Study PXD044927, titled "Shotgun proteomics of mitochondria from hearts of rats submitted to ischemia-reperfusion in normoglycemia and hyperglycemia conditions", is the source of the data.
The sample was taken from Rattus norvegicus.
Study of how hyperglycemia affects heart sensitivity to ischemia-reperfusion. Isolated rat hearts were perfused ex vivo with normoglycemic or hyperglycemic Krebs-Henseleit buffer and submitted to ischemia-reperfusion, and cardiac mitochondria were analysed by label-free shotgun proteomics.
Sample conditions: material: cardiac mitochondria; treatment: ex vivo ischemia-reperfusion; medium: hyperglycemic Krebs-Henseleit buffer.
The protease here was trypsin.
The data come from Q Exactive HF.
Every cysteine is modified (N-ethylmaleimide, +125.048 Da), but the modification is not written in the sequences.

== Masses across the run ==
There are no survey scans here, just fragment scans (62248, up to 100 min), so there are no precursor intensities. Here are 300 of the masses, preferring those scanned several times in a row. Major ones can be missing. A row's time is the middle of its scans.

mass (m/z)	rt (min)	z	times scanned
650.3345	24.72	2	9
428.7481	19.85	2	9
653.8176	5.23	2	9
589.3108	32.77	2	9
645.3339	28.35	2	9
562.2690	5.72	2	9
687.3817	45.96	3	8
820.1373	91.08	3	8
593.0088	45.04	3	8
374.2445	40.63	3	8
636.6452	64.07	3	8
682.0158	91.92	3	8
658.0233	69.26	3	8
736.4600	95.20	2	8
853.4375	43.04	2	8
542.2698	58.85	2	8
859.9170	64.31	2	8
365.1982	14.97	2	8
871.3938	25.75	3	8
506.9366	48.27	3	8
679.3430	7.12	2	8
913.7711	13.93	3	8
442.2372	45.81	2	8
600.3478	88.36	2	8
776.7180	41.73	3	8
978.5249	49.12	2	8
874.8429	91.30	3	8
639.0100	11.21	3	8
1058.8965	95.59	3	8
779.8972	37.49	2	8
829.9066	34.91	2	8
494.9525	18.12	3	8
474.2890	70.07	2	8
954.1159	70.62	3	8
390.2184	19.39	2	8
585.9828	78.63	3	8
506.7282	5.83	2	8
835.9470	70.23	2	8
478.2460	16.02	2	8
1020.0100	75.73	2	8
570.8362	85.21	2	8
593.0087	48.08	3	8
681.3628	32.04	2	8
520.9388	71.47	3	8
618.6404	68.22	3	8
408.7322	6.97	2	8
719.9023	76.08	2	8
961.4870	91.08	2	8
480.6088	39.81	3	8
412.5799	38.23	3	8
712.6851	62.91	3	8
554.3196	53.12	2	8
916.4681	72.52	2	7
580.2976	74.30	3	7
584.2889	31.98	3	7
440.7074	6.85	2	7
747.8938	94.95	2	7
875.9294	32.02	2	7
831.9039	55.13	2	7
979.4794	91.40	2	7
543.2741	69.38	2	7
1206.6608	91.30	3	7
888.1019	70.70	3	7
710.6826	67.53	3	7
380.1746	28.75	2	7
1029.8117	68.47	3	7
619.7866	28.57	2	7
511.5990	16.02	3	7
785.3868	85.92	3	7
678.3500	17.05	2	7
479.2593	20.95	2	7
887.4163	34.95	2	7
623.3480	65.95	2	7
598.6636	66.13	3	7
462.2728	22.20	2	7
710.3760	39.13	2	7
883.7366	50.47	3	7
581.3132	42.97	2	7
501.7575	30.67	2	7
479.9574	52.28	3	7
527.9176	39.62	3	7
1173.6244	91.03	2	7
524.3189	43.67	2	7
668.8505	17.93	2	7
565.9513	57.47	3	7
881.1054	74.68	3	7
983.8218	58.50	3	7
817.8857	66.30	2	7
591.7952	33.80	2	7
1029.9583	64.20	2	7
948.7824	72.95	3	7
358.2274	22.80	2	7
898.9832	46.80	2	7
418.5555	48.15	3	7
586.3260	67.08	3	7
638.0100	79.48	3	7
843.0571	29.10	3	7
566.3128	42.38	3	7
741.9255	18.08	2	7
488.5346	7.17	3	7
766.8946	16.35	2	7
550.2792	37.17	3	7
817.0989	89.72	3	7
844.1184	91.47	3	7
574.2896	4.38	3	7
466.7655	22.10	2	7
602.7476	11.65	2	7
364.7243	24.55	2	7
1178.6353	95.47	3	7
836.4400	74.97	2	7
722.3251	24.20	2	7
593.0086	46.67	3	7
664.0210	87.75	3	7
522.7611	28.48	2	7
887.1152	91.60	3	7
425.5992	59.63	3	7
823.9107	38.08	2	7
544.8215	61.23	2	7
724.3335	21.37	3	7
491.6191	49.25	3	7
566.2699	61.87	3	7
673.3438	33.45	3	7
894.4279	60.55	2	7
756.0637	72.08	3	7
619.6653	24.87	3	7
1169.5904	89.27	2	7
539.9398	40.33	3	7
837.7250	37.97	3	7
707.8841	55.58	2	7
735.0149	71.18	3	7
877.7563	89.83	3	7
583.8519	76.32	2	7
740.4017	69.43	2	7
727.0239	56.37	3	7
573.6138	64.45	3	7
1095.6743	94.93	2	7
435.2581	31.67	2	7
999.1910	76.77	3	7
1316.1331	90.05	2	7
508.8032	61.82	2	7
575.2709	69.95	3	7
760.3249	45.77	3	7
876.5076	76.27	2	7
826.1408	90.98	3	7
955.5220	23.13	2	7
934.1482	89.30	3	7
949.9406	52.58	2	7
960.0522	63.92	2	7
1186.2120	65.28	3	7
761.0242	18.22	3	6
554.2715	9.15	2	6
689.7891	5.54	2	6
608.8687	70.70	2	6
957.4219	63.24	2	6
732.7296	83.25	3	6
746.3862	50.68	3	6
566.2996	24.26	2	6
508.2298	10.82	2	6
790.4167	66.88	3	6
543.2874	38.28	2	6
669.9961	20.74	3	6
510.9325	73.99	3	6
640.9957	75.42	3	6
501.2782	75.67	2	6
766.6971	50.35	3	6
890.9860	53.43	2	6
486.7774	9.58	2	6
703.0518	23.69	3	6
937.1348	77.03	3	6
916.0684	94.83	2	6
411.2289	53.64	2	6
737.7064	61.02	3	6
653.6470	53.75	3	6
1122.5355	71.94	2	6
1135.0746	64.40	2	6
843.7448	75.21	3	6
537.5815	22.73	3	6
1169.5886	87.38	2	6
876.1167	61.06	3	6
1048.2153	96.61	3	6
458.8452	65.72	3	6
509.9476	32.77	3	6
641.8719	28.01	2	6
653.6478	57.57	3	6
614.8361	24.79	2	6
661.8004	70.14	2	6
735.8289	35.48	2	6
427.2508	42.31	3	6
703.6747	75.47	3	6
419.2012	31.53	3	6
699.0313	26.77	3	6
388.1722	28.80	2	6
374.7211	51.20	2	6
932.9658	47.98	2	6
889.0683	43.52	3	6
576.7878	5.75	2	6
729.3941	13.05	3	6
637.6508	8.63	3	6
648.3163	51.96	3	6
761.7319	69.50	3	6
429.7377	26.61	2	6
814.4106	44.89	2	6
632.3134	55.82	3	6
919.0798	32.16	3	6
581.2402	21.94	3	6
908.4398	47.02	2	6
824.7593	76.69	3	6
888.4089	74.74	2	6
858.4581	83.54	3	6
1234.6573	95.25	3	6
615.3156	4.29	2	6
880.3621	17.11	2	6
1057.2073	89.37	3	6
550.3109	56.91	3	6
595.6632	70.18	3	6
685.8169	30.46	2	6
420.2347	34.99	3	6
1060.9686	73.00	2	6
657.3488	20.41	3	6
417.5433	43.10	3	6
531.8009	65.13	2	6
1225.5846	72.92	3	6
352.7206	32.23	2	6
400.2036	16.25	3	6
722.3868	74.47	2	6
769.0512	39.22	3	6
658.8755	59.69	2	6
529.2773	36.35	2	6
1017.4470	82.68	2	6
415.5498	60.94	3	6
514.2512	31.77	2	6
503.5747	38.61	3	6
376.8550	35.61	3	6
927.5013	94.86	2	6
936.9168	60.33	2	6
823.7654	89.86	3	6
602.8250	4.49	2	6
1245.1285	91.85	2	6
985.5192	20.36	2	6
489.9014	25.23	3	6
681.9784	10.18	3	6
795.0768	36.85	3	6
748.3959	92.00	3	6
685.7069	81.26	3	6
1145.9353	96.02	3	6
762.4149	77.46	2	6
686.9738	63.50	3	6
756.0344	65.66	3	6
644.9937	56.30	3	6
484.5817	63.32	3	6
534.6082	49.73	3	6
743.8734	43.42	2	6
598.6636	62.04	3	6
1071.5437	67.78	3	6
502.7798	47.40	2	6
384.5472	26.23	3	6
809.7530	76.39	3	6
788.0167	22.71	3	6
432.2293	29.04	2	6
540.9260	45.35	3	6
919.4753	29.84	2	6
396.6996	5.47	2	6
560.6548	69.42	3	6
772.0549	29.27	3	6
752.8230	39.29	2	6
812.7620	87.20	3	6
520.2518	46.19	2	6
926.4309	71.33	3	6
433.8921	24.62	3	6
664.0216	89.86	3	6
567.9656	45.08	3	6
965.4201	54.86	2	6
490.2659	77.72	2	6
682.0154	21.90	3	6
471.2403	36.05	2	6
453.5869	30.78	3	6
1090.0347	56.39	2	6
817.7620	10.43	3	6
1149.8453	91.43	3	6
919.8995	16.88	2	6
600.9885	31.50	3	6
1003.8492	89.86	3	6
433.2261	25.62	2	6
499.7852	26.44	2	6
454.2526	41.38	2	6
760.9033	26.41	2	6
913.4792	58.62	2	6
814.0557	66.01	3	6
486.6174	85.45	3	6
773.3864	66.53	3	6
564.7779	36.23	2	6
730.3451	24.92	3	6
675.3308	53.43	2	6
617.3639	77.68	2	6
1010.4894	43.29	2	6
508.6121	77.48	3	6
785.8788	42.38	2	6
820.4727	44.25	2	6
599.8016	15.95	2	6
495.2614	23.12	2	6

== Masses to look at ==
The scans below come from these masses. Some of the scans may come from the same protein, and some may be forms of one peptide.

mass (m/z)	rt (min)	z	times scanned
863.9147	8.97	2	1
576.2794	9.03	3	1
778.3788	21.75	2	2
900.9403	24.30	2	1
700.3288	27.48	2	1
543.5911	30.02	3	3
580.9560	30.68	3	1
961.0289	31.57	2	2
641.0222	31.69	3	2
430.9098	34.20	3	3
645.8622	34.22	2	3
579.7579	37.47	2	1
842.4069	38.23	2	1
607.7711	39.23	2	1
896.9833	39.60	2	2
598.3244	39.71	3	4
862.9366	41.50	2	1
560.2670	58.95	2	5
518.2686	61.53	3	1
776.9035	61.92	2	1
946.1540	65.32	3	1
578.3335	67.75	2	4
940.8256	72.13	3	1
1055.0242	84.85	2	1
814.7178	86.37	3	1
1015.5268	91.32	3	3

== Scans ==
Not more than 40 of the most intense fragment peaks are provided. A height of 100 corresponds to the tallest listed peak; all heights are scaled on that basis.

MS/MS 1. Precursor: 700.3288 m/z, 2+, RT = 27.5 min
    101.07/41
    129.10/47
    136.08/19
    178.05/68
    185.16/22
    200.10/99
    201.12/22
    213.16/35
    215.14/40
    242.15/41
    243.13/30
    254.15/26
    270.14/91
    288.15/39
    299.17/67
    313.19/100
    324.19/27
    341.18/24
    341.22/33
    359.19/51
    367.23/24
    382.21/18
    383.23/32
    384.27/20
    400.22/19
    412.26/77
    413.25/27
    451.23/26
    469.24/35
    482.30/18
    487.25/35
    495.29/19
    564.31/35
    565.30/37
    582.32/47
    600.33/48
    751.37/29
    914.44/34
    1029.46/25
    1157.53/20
Best hit: IEQDYFEDRGK
Match confidence: 90%
Runners-up: -
From: Metaxin-2 (Mtx2, F7FAZ7)
Fragment matches: 101.07 -> imm. Q | 129.10 -> y1-H2O | 136.08 -> imm. Y | 215.14 -> a2 | 243.13 -> b2 | 751.37 -> y6 | 914.44 -> y7 | 1029.46 -> y8 | 1157.53 -> y9

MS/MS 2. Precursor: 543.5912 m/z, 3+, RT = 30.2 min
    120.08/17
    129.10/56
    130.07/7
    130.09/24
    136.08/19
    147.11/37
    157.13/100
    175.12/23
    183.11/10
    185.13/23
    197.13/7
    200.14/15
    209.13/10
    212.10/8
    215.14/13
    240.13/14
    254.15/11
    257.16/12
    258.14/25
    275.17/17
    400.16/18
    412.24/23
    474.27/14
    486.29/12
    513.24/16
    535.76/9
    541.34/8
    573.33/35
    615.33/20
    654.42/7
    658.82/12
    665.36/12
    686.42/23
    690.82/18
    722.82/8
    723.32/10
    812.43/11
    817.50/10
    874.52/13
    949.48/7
Best hit: ALSNM(ox)M(ox)HFGGYIQK
Match confidence: 90%
Runners-up: -
From: Troponin T, cardiac muscle (Tnnt2, P50753)
Fragment matches: 120.08 -> imm. F | 129.10 -> y1-H2O | 130.09 -> y1-NH3 | 136.08 -> imm. Y | 147.11 -> y1 | 157.13 -> a2 | 185.13 -> b2 | 254.15 -> b3-H2O | 257.16 -> y2-H2O | 258.14 -> y2-NH3 | 275.17 -> y2 | 400.16 -> b7-H2O^2+ | 665.36 -> y6 | 690.82 -> y12-CH4SO^2+ | 722.82 -> y12^2+ | 723.32 -> y12^2+ 13C | 812.43 -> y7 | 949.48 -> y8

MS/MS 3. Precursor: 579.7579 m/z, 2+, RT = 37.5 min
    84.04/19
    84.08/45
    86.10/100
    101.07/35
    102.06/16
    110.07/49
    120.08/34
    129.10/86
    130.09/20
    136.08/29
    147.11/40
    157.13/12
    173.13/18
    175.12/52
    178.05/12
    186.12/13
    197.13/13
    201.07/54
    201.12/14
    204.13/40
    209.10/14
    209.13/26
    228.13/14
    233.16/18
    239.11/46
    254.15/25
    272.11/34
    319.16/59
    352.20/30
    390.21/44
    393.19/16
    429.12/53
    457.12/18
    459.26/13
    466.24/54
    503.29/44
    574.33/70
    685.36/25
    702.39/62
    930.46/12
Best hit: CCQALSQR
Match confidence: 99%
Runners-up: -
From: Metaxin-2 (Mtx2, F7FAZ7)
Fragment matches: 84.04 -> imm. Q-NH3 | 86.10 -> imm. L/I | 101.07 -> imm. Q | 175.12 -> y1 | 201.07 -> a1 | 390.21 -> y3 | 429.12 -> a2 | 457.12 -> b2 | 503.29 -> y4 | 574.33 -> y5 | 685.36 -> y6-NH3 | 702.39 -> y6

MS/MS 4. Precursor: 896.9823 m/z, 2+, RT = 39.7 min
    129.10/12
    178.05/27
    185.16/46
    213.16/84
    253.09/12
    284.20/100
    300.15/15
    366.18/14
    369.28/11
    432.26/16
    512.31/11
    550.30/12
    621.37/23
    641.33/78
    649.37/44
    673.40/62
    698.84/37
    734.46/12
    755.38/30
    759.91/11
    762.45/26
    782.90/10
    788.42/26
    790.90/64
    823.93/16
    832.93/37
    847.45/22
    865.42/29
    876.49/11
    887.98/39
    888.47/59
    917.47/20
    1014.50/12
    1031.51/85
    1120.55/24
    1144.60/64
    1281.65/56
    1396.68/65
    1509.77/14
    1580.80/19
Best hit: VLAIDHLNEDQLREK
Match confidence: 99%
Runners-up: -
From: Troponin T, cardiac muscle (Tnnt2, P50753)
Fragment matches: 129.10 -> y1-H2O | 185.16 -> a2 | 213.16 -> b2 | 253.09 -> int(DH) | 284.20 -> b3 | 300.15 -> int(AID) | 366.18 -> int(IDH) | 432.26 -> y3 | 512.31 -> b5 | 621.37 -> a6 | 641.33 -> y10^2+ | 649.37 -> b6 | 673.40 -> y5 | 698.84 -> y11^2+ | 734.46 -> a7 | 755.38 -> y12^2+ | 762.45 -> b7 | 788.42 -> y6 | 790.90 -> y13^2+ | 823.93 -> b14^2+ | 847.45 -> y14^2+ | 876.49 -> b8 | 887.98 -> precursor-H2O^2+ | 888.47 -> precursor-NH3^2+ | 917.47 -> y7 | 1031.51 -> y8 | 1144.60 -> y9 | 1281.65 -> y10 | 1396.68 -> y11 | 1509.77 -> y12 | 1580.80 -> y13

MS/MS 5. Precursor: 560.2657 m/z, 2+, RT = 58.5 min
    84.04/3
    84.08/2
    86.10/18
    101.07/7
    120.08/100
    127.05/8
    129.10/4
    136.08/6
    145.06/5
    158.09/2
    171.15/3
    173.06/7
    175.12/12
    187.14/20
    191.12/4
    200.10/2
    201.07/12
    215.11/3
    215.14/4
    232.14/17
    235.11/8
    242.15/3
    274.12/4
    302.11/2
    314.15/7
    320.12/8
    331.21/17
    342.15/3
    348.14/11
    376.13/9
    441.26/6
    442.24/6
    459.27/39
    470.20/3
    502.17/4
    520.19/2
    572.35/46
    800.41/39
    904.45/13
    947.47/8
Best hit: GDFCIQVGR
Match confidence: 99%
Runners-up: -
From: Nucleoside diphosphate kinase B (Nme2, P19804) (or a close relative)
Fragment matches: 84.04 -> imm. Q-NH3 | 86.10 -> imm. L/I | 101.07 -> imm. Q | 120.08 -> imm. F | 145.06 -> a2 | 158.09 -> y1-NH3 | 173.06 -> b2 | 175.12 -> y1 | 215.11 -> y2-NH3 | 232.14 -> y2 | 242.15 -> int(IQ) | 302.11 -> b3-H2O | 320.12 -> b3 | 331.21 -> y3 | 342.15 -> int(CI) | 348.14 -> int(FC-CO) | 376.13 -> int(FC) | 441.26 -> y4-H2O | 442.24 -> y4-NH3 | 459.27 -> y4 | 470.20 -> int(CIQ) | 572.35 -> y5 | 800.41 -> y6 | 947.47 -> y7

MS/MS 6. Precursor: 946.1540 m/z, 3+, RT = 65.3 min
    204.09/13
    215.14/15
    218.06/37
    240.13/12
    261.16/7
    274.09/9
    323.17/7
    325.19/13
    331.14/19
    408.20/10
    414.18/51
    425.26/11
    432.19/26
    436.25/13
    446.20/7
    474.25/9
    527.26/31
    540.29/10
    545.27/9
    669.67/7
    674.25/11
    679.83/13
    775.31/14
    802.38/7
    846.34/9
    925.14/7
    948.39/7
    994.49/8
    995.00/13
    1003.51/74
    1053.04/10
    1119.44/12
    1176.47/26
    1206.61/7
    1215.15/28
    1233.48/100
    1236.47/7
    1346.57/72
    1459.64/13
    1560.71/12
Best hit: LFM(ox)PNLVPPKIPDGERVDFDDIHR
Match confidence: 90%
Runners-up: -
From: Troponin T, cardiac muscle (Tnnt2, P50753)
Fragment matches: 261.16 -> b2 | 325.19 -> int(PNL) | 408.20 -> b3 | 425.26 -> y3 | 540.29 -> y4 | 679.83 -> y11^2+ | 802.38 -> y6 | 994.49 -> y17-H2O^2+ | 995.00 -> y17-NH3^2+ | 1003.51 -> y17^2+ | 1053.04 -> y18^2+ | 1206.61 -> b21^2+ | 1215.15 -> y21^2+

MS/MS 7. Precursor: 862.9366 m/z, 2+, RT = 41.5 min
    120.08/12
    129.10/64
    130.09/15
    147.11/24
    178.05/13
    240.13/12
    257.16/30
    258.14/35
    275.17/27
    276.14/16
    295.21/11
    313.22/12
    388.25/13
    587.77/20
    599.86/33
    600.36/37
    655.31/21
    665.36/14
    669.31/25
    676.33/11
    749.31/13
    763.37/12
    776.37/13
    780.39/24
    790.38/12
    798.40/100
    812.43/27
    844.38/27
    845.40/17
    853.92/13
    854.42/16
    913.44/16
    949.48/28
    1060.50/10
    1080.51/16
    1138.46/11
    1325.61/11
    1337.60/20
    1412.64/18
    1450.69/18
Compared with scan 2, the neutral mass is about 96.11 Da heavier. Recurring here: that scan's y1, y2, y6, y7 and y8.
Best hit: KALSNMMHFGGYIQK
Match confidence: 99%
Runners-up: -
From: Troponin T, cardiac muscle (Tnnt2, P50753)
Fragment matches: 120.08 -> imm. F | 129.10 -> y1-H2O | 130.09 -> y1-NH3 | 147.11 -> y1 | 257.16 -> y2-H2O | 258.14 -> y2-NH3 | 275.17 -> y2 | 295.21 -> b3-H2O | 313.22 -> b3 | 388.25 -> y3 | 587.77 -> b11^2+ | 665.36 -> y6 | 669.31 -> b12^2+ | 763.37 -> y13^2+ | 776.37 -> b7 | 790.38 -> y14-NH3^2+ | 812.43 -> y7 | 853.92 -> precursor-H2O^2+ | 854.42 -> precursor-NH3^2+ | 913.44 -> b8 | 949.48 -> y8 | 1060.50 -> b9 | 1080.51 -> y9 | 1325.61 -> y11 | 1337.60 -> b12 | 1412.64 -> y12 | 1450.69 -> b13

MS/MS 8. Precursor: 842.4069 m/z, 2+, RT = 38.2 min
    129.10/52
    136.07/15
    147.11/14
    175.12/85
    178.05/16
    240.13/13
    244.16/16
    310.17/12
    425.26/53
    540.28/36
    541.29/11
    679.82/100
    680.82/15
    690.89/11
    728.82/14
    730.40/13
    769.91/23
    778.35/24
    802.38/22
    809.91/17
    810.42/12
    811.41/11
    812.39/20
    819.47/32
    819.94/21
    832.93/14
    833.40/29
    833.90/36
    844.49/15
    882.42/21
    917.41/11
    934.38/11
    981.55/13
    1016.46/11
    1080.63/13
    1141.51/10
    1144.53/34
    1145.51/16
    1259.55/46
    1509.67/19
Against scan 6, the neutral mass is about 1152.64 Da lighter. Recurring here: scan 6's y3, y4, y6 and y11^2+.
Best hit: IPDGERVDFDDIHR
Match confidence: 99%
Runners-up: -
From: Troponin T, cardiac muscle (Tnnt2, P50753)
Fragment matches: 175.12 -> y1 | 425.26 -> y3 | 540.28 -> y4 | 679.82 -> y11^2+ | 728.82 -> y12-NH3^2+ | 802.38 -> y6 | 833.40 -> precursor-H2O^2+ | 833.90 -> precursor-NH3^2+ | 882.42 -> b8 | 917.41 -> y7 | 1016.46 -> y8 | 1144.53 -> b10 | 1259.55 -> b11 | 1509.67 -> b13

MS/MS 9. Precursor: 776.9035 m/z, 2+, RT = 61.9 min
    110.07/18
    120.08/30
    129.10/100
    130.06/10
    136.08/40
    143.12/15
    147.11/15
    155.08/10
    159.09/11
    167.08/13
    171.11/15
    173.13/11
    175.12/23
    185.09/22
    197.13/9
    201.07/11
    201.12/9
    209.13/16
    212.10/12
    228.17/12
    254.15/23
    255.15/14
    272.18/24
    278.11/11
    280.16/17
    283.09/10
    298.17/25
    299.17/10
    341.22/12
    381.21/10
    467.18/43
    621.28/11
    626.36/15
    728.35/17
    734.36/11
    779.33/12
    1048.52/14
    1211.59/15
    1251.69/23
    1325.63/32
Best hit: VKNYSNLLAFCR
Match confidence: 98%
Runners-up: -
From: Metaxin-2 (Mtx2, F7FAZ7)
Fragment matches: 120.08 -> imm. F | 136.08 -> imm. Y | 175.12 -> y1 | 228.17 -> b2 | 341.22 -> int(NLL) | 621.28 -> y4 | 734.36 -> y5 | 1048.52 -> y8 | 1211.59 -> y9 | 1325.63 -> y10

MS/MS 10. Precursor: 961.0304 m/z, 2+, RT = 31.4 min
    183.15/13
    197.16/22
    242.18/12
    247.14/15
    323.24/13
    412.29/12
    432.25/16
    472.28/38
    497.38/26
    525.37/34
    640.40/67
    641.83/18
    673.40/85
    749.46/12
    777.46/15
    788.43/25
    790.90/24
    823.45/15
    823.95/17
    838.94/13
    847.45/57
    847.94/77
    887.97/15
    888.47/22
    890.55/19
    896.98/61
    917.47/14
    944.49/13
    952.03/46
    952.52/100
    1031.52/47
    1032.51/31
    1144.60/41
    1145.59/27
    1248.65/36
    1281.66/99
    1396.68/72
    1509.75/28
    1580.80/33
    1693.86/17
Relative to scan 4, the neutral mass is about 128.10 Da heavier. The peaks in common include scan 4's y8, y9, y10, y11, y12, y13, y13^2+ and y14^2+. Shifted by that mass, divided by the ion's charge: that scan's b3 to 412.29 (b4 here), b5 to 640.40 (b6 here), b6 to 777.46 (b7 here), b7 to 890.55 (b8 here), b14^2+ to 887.97 (b15^2+ here).
Best hit: KVLAIDHLNEDQLREK
Match confidence: 99%
Runners-up: -
From: Troponin T, cardiac muscle (Tnnt2, P50753)
Fragment matches: 323.24 -> b3-H2O | 412.29 -> b4 | 432.25 -> y3 | 497.38 -> a5 | 525.37 -> b5 | 640.40 -> b6 | 673.40 -> y5 | 777.46 -> b7 | 788.43 -> y6 | 790.90 -> y13^2+ | 823.45 -> b14^2+ | 823.95 -> b14^2+ 13C | 838.94 -> y14-NH3^2+ | 847.45 -> y14^2+ | 847.94 -> y14^2+ 13C | 887.97 -> b15^2+ | 888.47 -> y15-NH3^2+ | 890.55 -> b8 | 896.98 -> y15^2+ | 917.47 -> y7 | 952.03 -> precursor-H2O^2+ | 952.52 -> precursor-NH3^2+ | 1031.52 -> y8 | 1144.60 -> y9 | 1248.65 -> b11 | 1281.66 -> y10 | 1396.68 -> y11 | 1509.75 -> y12 | 1580.80 -> y13 | 1693.86 -> y14

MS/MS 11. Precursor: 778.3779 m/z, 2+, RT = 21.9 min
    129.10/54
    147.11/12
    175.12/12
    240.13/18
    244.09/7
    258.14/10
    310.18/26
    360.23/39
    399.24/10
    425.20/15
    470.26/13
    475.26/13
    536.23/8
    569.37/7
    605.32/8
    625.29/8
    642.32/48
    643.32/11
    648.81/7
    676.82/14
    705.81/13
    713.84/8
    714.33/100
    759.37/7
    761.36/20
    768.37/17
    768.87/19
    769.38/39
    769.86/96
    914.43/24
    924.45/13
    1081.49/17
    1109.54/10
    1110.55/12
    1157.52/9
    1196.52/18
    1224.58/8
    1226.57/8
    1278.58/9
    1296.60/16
Compared with scan 1, the neutral mass is about 156.10 Da heavier. Recurring here: that scan's y7 and y9. Moved by the same mass: scan 1's b2 to 399.24 (b3 here).
Best hit: RIEQDYFEDRGK
Match confidence: 99%
Runners-up: -
From: Metaxin-2 (Mtx2, F7FAZ7)
Fragment matches: 129.10 -> y1-H2O | 147.11 -> y1 | 244.09 -> int(QD) | 360.23 -> y3 | 399.24 -> b3 | 475.26 -> y4 | 625.29 -> b5-NH3 | 642.32 -> b5 | 676.82 -> b10^2+ | 769.38 -> precursor-H2O^2+ | 769.86 -> precursor-NH3^2+ | 914.43 -> y7 | 1081.49 -> b8 | 1157.52 -> y9 | 1196.52 -> b9

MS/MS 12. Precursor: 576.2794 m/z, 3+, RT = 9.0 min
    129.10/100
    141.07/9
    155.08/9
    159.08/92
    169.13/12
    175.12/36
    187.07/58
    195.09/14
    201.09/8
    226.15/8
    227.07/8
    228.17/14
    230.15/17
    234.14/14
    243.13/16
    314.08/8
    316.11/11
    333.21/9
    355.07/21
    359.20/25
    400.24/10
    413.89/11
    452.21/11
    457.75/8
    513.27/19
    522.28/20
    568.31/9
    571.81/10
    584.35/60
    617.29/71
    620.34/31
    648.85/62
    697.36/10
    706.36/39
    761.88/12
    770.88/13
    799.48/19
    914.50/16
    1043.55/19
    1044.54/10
Best hit: DAEDGPVEDSKPKPSR
Match confidence: 99%
Runners-up: -
From: Troponin T, cardiac muscle (Tnnt2, P50753)
Fragment matches: 155.08 -> int(GP) | 159.08 -> a2 | 175.12 -> y1 | 187.07 -> b2 | 201.09 -> int(AE) | 226.15 -> int(KP) | 316.11 -> b3 | 359.20 -> y3 | 400.24 -> y7^2+ | 457.75 -> y8^2+ | 513.27 -> y9-H2O^2+ | 522.28 -> y9^2+ | 571.81 -> y10^2+ | 584.35 -> y5 | 620.34 -> y11^2+ | 648.85 -> y12^2+ | 697.36 -> y13-H2O^2+ | 706.36 -> y13^2+ | 761.88 -> y14-H2O^2+ | 770.88 -> y14^2+ | 799.48 -> y7 | 914.50 -> y8 | 1043.55 -> y9

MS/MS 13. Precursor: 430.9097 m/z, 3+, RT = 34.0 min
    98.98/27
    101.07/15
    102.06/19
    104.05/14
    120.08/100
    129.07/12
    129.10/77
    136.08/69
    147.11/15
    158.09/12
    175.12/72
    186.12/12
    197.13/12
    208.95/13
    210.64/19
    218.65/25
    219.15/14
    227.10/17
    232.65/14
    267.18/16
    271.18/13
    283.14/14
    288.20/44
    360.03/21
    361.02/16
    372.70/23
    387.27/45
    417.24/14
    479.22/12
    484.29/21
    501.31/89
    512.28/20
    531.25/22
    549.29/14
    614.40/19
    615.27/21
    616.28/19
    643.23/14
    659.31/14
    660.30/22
Best hit: QQKYEINVLR
Match confidence: 99%
Runners-up: -
From: Troponin T, cardiac muscle (Tnnt2, P50753)
Fragment matches: 101.07 -> a1 | 102.06 -> imm. E | 136.08 -> imm. Y | 158.09 -> y1-NH3 | 175.12 -> y1 | 271.18 -> y2-NH3 | 288.20 -> y2 | 387.27 -> y3 | 484.29 -> y4-NH3 | 501.31 -> y4 | 531.25 -> b4-NH3 | 614.40 -> y5 | 659.31 -> b5-H2O | 660.30 -> b5-NH3

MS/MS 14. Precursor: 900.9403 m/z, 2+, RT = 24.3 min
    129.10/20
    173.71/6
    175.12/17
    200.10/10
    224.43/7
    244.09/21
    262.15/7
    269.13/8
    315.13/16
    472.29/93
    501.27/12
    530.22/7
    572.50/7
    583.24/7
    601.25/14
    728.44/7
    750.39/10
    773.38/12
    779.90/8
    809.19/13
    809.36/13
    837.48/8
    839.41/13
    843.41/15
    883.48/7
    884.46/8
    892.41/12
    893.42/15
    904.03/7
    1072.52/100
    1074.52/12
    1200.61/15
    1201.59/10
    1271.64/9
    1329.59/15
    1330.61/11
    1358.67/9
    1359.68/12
Best hit: DGAAQSAKPASETDPLSR
Match confidence: 99%
Runners-up: -
From: E3 ubiquitin-protein ligase RNF114 (Rnf114, Q6J2U6)
Fragment matches: 175.12 -> y1 | 200.10 -> int(AQ) | 244.09 -> b3 | 262.15 -> y2 | 315.13 -> b4 | 472.29 -> y4 | 530.22 -> b6 | 583.24 -> b7-H2O | 601.25 -> b7 | 843.41 -> y17^2+ | 892.41 -> precursor-NH3^2+ | 1072.52 -> y10 | 1200.61 -> y11 | 1271.64 -> y12 | 1329.59 -> b14 | 1358.67 -> y13 | 1359.68 -> y13 13C

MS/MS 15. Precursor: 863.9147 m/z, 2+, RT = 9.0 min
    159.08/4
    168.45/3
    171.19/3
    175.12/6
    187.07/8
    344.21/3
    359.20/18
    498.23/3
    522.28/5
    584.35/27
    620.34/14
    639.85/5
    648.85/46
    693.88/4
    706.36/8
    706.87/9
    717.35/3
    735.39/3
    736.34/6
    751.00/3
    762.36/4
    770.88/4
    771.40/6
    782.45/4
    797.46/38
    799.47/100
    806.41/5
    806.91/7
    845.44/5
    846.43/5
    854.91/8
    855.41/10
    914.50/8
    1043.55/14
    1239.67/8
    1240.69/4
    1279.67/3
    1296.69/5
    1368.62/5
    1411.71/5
The same neutral mass as scan 12, at another charge and at about the same time. The peaks in common include that scan's y7, y8, y9, y9^2+, y11^2+, y12^2+, y13^2+ and y14^2+.
Best hit: DAEDGPVEDSKPKPSR
Match confidence: 99%
Runners-up: -
From: Troponin T, cardiac muscle (Tnnt2, P50753)
Fragment matches: 159.08 -> a2 | 175.12 -> y1 | 187.07 -> b2 | 359.20 -> y3 | 522.28 -> y9^2+ | 584.35 -> y5 | 620.34 -> y11^2+ | 639.85 -> y12-H2O^2+ | 648.85 -> y12^2+ | 706.36 -> y13^2+ | 706.87 -> y13^2+ 13C | 762.36 -> y14-NH3^2+ | 770.88 -> y14^2+ | 782.45 -> y7-NH3 | 799.47 -> y7 | 806.41 -> y15^2+ | 806.91 -> y15^2+ 13C | 854.91 -> precursor-H2O^2+ | 855.41 -> precursor-NH3^2+ | 914.50 -> y8 | 1043.55 -> y9 | 1239.67 -> y11 | 1279.67 -> y12-NH3 | 1296.69 -> y12 | 1368.62 -> b13 | 1411.71 -> y13

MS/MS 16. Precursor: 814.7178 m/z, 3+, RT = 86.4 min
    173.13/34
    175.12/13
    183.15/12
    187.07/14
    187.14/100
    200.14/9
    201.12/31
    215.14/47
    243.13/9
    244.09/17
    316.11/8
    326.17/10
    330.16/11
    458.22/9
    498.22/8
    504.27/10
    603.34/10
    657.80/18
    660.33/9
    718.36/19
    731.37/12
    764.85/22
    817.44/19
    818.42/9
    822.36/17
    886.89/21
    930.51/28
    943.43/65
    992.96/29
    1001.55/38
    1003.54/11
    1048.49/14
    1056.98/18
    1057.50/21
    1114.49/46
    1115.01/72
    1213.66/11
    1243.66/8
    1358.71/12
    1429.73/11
Best hit: TLDQVLEDVDRCCQALSQR
Match confidence: 99%
Runners-up: -
From: Metaxin-2 (Mtx2, F7FAZ7)
Fragment matches: 173.13 -> int(LS-CO) | 175.12 -> y1 | 187.14 -> a2 | 201.12 -> int(LS) | 215.14 -> b2 | 243.13 -> int(LE) | 244.09 -> int(DQ) | 330.16 -> b3 | 458.22 -> b4 | 657.80 -> y9^2+ | 764.85 -> y11^2+ | 822.36 -> y12^2+ | 886.89 -> y13^2+ | 943.43 -> y14^2+ | 992.96 -> y15^2+ | 1056.98 -> y16^2+

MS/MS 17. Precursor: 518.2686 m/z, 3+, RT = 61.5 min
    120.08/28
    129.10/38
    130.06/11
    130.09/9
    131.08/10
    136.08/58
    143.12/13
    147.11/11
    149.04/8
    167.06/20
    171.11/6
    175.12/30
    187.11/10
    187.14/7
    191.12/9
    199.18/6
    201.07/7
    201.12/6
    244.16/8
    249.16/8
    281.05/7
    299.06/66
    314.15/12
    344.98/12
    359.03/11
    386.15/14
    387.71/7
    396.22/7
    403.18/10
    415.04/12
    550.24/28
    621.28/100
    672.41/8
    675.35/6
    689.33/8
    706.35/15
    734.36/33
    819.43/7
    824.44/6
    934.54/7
Same neutral mass as scan 9, in a different charge state and at about the same time. Shared peaks include scan 9's y1, y4 and y5.
Best hit: VKNYSNLLAFCR
Match confidence: 99%
Runners-up: -
From: Metaxin-2 (Mtx2, F7FAZ7)
Fragment matches: 120.08 -> imm. F | 136.08 -> imm. Y | 175.12 -> y1 | 386.15 -> y2-NH3 | 403.18 -> y2 | 550.24 -> y3 | 621.28 -> y4 | 689.33 -> b6-NH3 | 706.35 -> b6 | 734.36 -> y5 | 819.43 -> b7

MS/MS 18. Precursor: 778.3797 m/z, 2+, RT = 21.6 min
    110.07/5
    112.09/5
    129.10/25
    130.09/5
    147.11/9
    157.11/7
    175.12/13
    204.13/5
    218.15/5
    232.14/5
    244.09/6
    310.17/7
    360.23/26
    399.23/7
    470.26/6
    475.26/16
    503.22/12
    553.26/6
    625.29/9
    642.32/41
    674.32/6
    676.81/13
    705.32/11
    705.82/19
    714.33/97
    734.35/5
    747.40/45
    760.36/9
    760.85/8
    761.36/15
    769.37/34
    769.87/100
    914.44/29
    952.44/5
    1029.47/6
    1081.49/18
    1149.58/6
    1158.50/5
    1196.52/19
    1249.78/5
The same precursor as scan 11 and at about the same time. Recurring here: that scan's b5, b8, b9, b10^2+, y1, y3, y4 and y7.
Best hit: RIEQDYFEDRGK
Match confidence: 99%
Runners-up: -
From: Metaxin-2 (Mtx2, F7FAZ7)
Fragment matches: 112.09 -> imm. R-NH3 | 129.10 -> y1-H2O | 130.09 -> y1-NH3 | 147.11 -> y1 | 204.13 -> y2 | 244.09 -> int(QD) | 360.23 -> y3 | 399.23 -> b3 | 475.26 -> y4 | 625.29 -> b5-NH3 | 642.32 -> b5 | 676.81 -> b10^2+ | 705.32 -> b11^2+ | 705.82 -> b11^2+ 13C | 734.35 -> y6-NH3 | 769.37 -> precursor-H2O^2+ | 769.87 -> precursor-NH3^2+ | 914.44 -> y7 | 952.44 -> b7 | 1029.47 -> y8 | 1081.49 -> b8 | 1196.52 -> b9

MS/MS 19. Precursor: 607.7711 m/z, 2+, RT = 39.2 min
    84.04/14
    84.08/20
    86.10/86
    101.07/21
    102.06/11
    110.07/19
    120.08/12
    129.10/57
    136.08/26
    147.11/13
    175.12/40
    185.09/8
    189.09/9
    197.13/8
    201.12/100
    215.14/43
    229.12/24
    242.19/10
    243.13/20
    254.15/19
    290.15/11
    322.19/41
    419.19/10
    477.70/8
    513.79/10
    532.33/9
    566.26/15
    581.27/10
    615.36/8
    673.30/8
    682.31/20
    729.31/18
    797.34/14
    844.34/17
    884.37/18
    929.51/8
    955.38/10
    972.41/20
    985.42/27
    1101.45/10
Compared with scan 1, this peptide measures about 185.12 Da lighter. Shared peaks include scan 1's b2. Shifted by that mass: that scan's y6 to 566.26 (y4 here), y8 to 844.34 (y6 here), y9 to 972.41 (y7 here).
Best hit: IEQDYFEDR
Match confidence: 99%
Runners-up: -
From: Metaxin-2 (Mtx2, F7FAZ7)
Fragment matches: 84.04 -> imm. E-H2O | 86.10 -> imm. L/I | 101.07 -> imm. Q | 102.06 -> imm. E | 120.08 -> imm. F | 136.08 -> imm. Y | 175.12 -> y1 | 215.14 -> a2 | 243.13 -> b2 | 290.15 -> y2 | 419.19 -> y3 | 477.70 -> y7-H2O^2+ | 566.26 -> y4 | 844.34 -> y6 | 955.38 -> y7-NH3 | 972.41 -> y7 | 1101.45 -> y8

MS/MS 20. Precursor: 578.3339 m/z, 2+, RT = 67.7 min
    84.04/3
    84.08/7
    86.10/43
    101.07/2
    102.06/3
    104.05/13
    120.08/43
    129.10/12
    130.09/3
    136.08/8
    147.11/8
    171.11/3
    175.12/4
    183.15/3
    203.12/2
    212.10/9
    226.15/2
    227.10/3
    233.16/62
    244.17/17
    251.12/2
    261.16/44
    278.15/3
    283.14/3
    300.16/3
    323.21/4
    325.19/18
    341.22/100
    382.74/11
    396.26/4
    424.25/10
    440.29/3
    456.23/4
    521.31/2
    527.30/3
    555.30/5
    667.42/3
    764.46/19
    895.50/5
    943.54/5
Best hit: LFMPNLVPPK
Match confidence: 99%
Runners-up: -
From: Troponin T, cardiac muscle (Tnnt2, P50753)
Fragment matches: 84.08 -> imm. K-NH3 | 86.10 -> imm. L/I | 104.05 -> imm. M | 120.08 -> imm. F | 129.10 -> y1-H2O | 130.09 -> y1-NH3 | 147.11 -> y1 | 212.10 -> int(PN) | 226.15 -> y2-H2O | 233.16 -> a2 | 244.17 -> y2 | 261.16 -> b2 | 323.21 -> y3-H2O | 325.19 -> int(PNL) | 341.22 -> y3 | 382.74 -> y7^2+ | 424.25 -> int(PNLV) | 440.29 -> y4 | 456.23 -> int(MPNL) | 521.31 -> int(PNLVP) | 667.42 -> y6 | 764.46 -> y7 | 895.50 -> y8

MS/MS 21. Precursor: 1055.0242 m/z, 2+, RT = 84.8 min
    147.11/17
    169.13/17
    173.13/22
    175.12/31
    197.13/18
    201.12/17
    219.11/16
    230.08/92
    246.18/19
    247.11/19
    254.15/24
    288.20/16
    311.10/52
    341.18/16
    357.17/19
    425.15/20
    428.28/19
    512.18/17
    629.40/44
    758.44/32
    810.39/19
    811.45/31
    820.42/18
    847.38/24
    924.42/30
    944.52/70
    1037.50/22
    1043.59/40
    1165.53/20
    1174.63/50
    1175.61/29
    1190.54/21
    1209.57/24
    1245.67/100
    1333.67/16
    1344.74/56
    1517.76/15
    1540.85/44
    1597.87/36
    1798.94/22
Best hit: YM(ox)NSGPVVAMVWEGLNVVK
Match confidence: 99%
Runners-up: -
From: Nucleoside diphosphate kinase B (Nme2, P19804)
Fragment matches: 147.11 -> y1 | 169.13 -> int(PV-CO) | 197.13 -> int(PV) | 246.18 -> y2 | 247.11 -> b2-CH4SO | 254.15 -> int(GPV) | 311.10 -> b2 | 341.18 -> int(SGPV) | 425.15 -> b3 | 512.18 -> b4 | 629.40 -> y6 | 758.44 -> y7 | 847.38 -> b8-NH3 | 944.52 -> y8 | 1043.59 -> y9 | 1165.53 -> b11 | 1174.63 -> y10 | 1245.67 -> y11 | 1344.74 -> y12 | 1540.85 -> y14 | 1597.87 -> y15 | 1798.94 -> y17

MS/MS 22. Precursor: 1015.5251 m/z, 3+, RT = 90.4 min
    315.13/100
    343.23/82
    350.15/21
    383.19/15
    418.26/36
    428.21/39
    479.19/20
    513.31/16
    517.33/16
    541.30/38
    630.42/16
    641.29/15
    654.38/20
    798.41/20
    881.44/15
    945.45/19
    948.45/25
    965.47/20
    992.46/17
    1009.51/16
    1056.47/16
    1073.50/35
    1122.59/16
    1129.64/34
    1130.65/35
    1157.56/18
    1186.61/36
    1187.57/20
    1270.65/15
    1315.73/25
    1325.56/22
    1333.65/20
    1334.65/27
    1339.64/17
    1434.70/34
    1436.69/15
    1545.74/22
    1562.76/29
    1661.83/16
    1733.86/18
Best hit: GEQILLSDNAASLAVQTFLQM(ox)CNLPVK
Match confidence: 90%
Runners-up: -
From: Metaxin-2 (Mtx2, F7FAZ7)
Fragment matches: 315.13 -> b3 | 343.23 -> y3 | 428.21 -> b4 | 541.30 -> b5 | 654.38 -> b6 | 798.41 -> y6 | 945.45 -> y7 | 1009.51 -> precursor-H2O^3+ | 1056.47 -> y8-NH3 | 1073.50 -> y8 | 1122.59 -> y9-CH4SO | 1186.61 -> y9 | 1187.57 -> y21-NH3^2+ | 1333.65 -> y10 | 1334.65 -> y10 13C | 1434.70 -> y11 | 1545.74 -> y12-NH3 | 1562.76 -> y12 | 1661.83 -> y13

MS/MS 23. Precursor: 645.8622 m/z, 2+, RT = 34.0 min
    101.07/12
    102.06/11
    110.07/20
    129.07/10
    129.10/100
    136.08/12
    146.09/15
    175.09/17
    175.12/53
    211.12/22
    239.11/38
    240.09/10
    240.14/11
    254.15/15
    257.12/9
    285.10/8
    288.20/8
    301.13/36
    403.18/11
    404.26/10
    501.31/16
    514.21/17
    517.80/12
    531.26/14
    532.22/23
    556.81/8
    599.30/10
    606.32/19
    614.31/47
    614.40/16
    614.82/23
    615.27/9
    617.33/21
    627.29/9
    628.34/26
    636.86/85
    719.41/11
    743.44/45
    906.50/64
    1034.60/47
Same neutral mass as scan 13, in a different charge state and at about the same time. Recurring here: scan 13's y1, y2, y4 and y5.
Best hit: QQKYEINVLR
Match confidence: 99%
Runners-up: -
From: Troponin T, cardiac muscle (Tnnt2, P50753)
Fragment matches: 101.07 -> a1 | 102.06 -> imm. E | 136.08 -> imm. Y | 175.12 -> y1 | 239.11 -> b2-H2O | 240.09 -> b2-NH3 | 257.12 -> b2 | 288.20 -> y2 | 501.31 -> y4 | 517.80 -> y8^2+ | 531.26 -> b4-NH3 | 614.40 -> y5 | 636.86 -> precursor-H2O^2+ | 743.44 -> y6 | 906.50 -> y7 | 1034.60 -> y8

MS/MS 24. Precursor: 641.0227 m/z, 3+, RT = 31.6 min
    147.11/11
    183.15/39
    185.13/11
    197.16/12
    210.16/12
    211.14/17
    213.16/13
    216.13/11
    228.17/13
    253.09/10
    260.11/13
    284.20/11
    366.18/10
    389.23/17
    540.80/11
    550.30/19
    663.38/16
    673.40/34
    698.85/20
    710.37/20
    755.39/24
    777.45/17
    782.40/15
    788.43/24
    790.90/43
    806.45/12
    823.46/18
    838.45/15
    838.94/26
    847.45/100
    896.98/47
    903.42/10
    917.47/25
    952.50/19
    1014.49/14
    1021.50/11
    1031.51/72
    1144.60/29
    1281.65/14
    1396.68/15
The same neutral mass as scan 10, at another charge and at about the same time. The peaks in common include that scan's y7, y8, y9, y10, y11, y13^2+, y14^2+ and y15^2+.
Best hit: KVLAIDHLNEDQLREK
Match confidence: 99%
Runners-up: -
From: Troponin T, cardiac muscle (Tnnt2, P50753)
Fragment matches: 147.11 -> y1 | 185.13 -> int(LA) | 210.16 -> b2-H2O | 211.14 -> b2-NH3 | 213.16 -> int(VL) | 228.17 -> b2 | 253.09 -> int(DH) | 284.20 -> int(VLA) | 366.18 -> int(IDH) | 389.23 -> b7^2+ | 673.40 -> y5 | 698.85 -> y11^2+ | 755.39 -> y12^2+ | 777.45 -> b7 | 782.40 -> y13-NH3^2+ | 788.43 -> y6 | 790.90 -> y13^2+ | 823.46 -> b14^2+ | 838.45 -> y14-H2O^2+ | 838.94 -> y14-NH3^2+ | 847.45 -> y14^2+ | 896.98 -> y15^2+ | 917.47 -> y7 | 1014.49 -> y8-NH3 | 1031.51 -> y8 | 1144.60 -> y9 | 1281.65 -> y10 | 1396.68 -> y11

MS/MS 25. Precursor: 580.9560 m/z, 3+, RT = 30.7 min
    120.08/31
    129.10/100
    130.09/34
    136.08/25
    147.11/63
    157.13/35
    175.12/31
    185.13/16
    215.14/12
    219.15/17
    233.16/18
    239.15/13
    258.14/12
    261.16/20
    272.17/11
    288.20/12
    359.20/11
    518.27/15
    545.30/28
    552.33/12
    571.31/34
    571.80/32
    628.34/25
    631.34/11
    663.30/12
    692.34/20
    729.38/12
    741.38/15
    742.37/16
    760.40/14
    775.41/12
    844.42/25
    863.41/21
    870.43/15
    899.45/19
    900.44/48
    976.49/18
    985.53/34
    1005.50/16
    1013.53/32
Best hit: KALSNMM(ox)HFGGYIQK
Match confidence: 30%
Runners-up: KALSNM(ox)MHFGGYIQK 25%; another sequence or form 45%
The peaks do not settle the modification site.
From: Troponin T, cardiac muscle (Tnnt2, P50753), if the peptide is right
Fragment matches, taking the likeliest candidate: 120.08 -> imm. F | 129.10 -> y1-H2O | 130.09 -> y1-NH3 | 136.08 -> imm. Y | 147.11 -> y1 | 258.14 -> y2-NH3

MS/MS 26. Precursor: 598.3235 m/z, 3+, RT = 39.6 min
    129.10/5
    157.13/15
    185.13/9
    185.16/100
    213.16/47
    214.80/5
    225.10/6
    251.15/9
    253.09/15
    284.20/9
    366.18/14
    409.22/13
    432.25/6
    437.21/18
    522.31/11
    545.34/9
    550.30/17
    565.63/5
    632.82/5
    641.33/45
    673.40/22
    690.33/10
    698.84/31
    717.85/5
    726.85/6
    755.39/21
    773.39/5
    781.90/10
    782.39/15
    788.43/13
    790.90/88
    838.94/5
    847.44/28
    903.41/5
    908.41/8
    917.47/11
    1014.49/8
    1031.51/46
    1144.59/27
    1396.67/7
The same neutral mass as scan 4, in a different charge state and at about the same time. Recurring here: that scan's y8, y9, y10^2+, y11, y11^2+, y12^2+, y13^2+ and y14^2+.
Best hit: VLAIDHLNEDQLREK
Match confidence: 99%
Runners-up: -
From: Troponin T, cardiac muscle (Tnnt2, P50753)
Fragment matches: 129.10 -> y1-H2O | 157.13 -> int(LA-CO) | 185.13 -> int(LA) | 185.16 -> a2 | 213.16 -> b2 | 225.10 -> int(DH-CO) | 251.15 -> int(HL) | 253.09 -> int(DH) | 284.20 -> b3 | 366.18 -> int(IDH) | 432.25 -> y3 | 437.21 -> int(AIDH) | 545.34 -> y4 | 632.82 -> y10-NH3^2+ | 641.33 -> y10^2+ | 673.40 -> y5 | 690.33 -> y11-NH3^2+ | 698.84 -> y11^2+ | 755.39 -> y12^2+ | 781.90 -> y13-H2O^2+ | 782.39 -> y13-NH3^2+ | 788.43 -> y6 | 790.90 -> y13^2+ | 838.94 -> y14-NH3^2+ | 847.44 -> y14^2+ | 917.47 -> y7 | 1014.49 -> y8-NH3 | 1031.51 -> y8 | 1144.59 -> y9 | 1396.67 -> y11

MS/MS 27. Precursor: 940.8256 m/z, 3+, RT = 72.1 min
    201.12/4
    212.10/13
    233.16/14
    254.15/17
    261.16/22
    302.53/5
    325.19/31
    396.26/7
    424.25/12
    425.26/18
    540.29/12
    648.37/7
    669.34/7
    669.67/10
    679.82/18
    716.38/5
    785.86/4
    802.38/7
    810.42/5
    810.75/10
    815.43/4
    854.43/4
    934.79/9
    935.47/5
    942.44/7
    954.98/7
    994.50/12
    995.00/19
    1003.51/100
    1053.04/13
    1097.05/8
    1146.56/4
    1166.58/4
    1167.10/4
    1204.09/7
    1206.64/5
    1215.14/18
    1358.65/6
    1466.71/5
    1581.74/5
Compared with scan 6, this peptide measures about 15.99 Da lighter. Recurring here: scan 6's b2, y3, y4, y6, y11^2+, y17^2+, y18^2+ and y21^2+.
Best hit: LFMPNLVPPKIPDGERVDFDDIHR
Match confidence: 90%
Runners-up: -
From: Troponin T, cardiac muscle (Tnnt2, P50753)
Fragment matches: 212.10 -> int(PN) | 233.16 -> a2 | 261.16 -> b2 | 325.19 -> int(PNL) | 424.25 -> int(PNLV) | 425.26 -> y3 | 540.29 -> y4 | 648.37 -> int(PPKIPD) | 679.82 -> y11^2+ | 716.38 -> b6 | 785.86 -> y13^2+ | 802.38 -> y6 | 810.42 -> y21^3+ | 810.75 -> y21^3+ 13C | 954.98 -> y16^2+ | 994.50 -> y17-H2O^2+ | 995.00 -> y17-NH3^2+ | 1003.51 -> y17^2+ | 1053.04 -> y18^2+ | 1215.14 -> y21^2+ | 1358.65 -> y11

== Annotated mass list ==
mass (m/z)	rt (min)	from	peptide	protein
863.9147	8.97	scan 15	DAEDGPVEDSKPKPSR	Tnnt2
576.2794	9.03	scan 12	DAEDGPVEDSKPKPSR	Tnnt2
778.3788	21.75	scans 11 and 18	RIEQDYFEDRGK	Mtx2
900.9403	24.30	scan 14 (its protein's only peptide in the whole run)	DGAAQSAKPASETDPLSR	Rnf114 (rests on one peptide)
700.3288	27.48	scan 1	IEQDYFEDRGK	Mtx2
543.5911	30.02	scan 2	ALSNM(ox)M(ox)HFGGYIQK	Tnnt2
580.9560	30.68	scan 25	KALSNMM(ox)HFGGYIQK (only a guess)	Tnnt2, if the peptide is right
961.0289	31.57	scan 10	KVLAIDHLNEDQLREK	Tnnt2
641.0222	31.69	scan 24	KVLAIDHLNEDQLREK	Tnnt2
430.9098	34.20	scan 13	QQKYEINVLR	Tnnt2
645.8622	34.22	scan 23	QQKYEINVLR	Tnnt2
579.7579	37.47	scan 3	CCQALSQR	Mtx2
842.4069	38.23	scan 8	IPDGERVDFDDIHR	Tnnt2
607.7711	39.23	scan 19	IEQDYFEDR	Mtx2
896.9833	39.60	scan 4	VLAIDHLNEDQLREK	Tnnt2
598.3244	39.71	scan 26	VLAIDHLNEDQLREK	Tnnt2
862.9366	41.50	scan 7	KALSNMMHFGGYIQK	Tnnt2
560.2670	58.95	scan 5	GDFCIQVGR	Nme2 (or a close relative)
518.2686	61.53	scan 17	VKNYSNLLAFCR	Mtx2
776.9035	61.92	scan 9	VKNYSNLLAFCR	Mtx2
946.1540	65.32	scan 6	LFM(ox)PNLVPPKIPDGERVDFDDIHR	Tnnt2
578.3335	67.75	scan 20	LFMPNLVPPK	Tnnt2
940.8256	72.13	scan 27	LFMPNLVPPKIPDGERVDFDDIHR	Tnnt2
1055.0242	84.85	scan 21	YM(ox)NSGPVVAMVWEGLNVVK	Nme2
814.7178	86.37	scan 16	TLDQVLEDVDRCCQALSQR	Mtx2
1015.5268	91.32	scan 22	GEQILLSDNAASLAVQTFLQM(ox)CNLPVK	Mtx2

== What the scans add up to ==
- Scans 1, 3, 9, 11, 16, 17, 18, 19 and 22: 7 peptides of Metaxin-2 (Mtx2, F7FAZ7). These scans cover residues 30-56, 178-196 and 236-259 of its 263 residues.
- Scans 2, 4, 6, 7, 8, 10, 12, 13, 15, 20, 23, 24, 26 and 27: 9 peptides of Troponin T, cardiac muscle (Tnnt2, P50753). These scans cover residues 65-104, 188-202, 228-243 and 267-276 of its 299 residues. Scan 25 may belong here too.
- Scans 5 and 21: 2 peptides of Nucleoside diphosphate kinase B (Nme2, P19804). These scans cover residues 67-85 and 106-114 of its 152 residues. 1 of the peptides could also come from a close relative.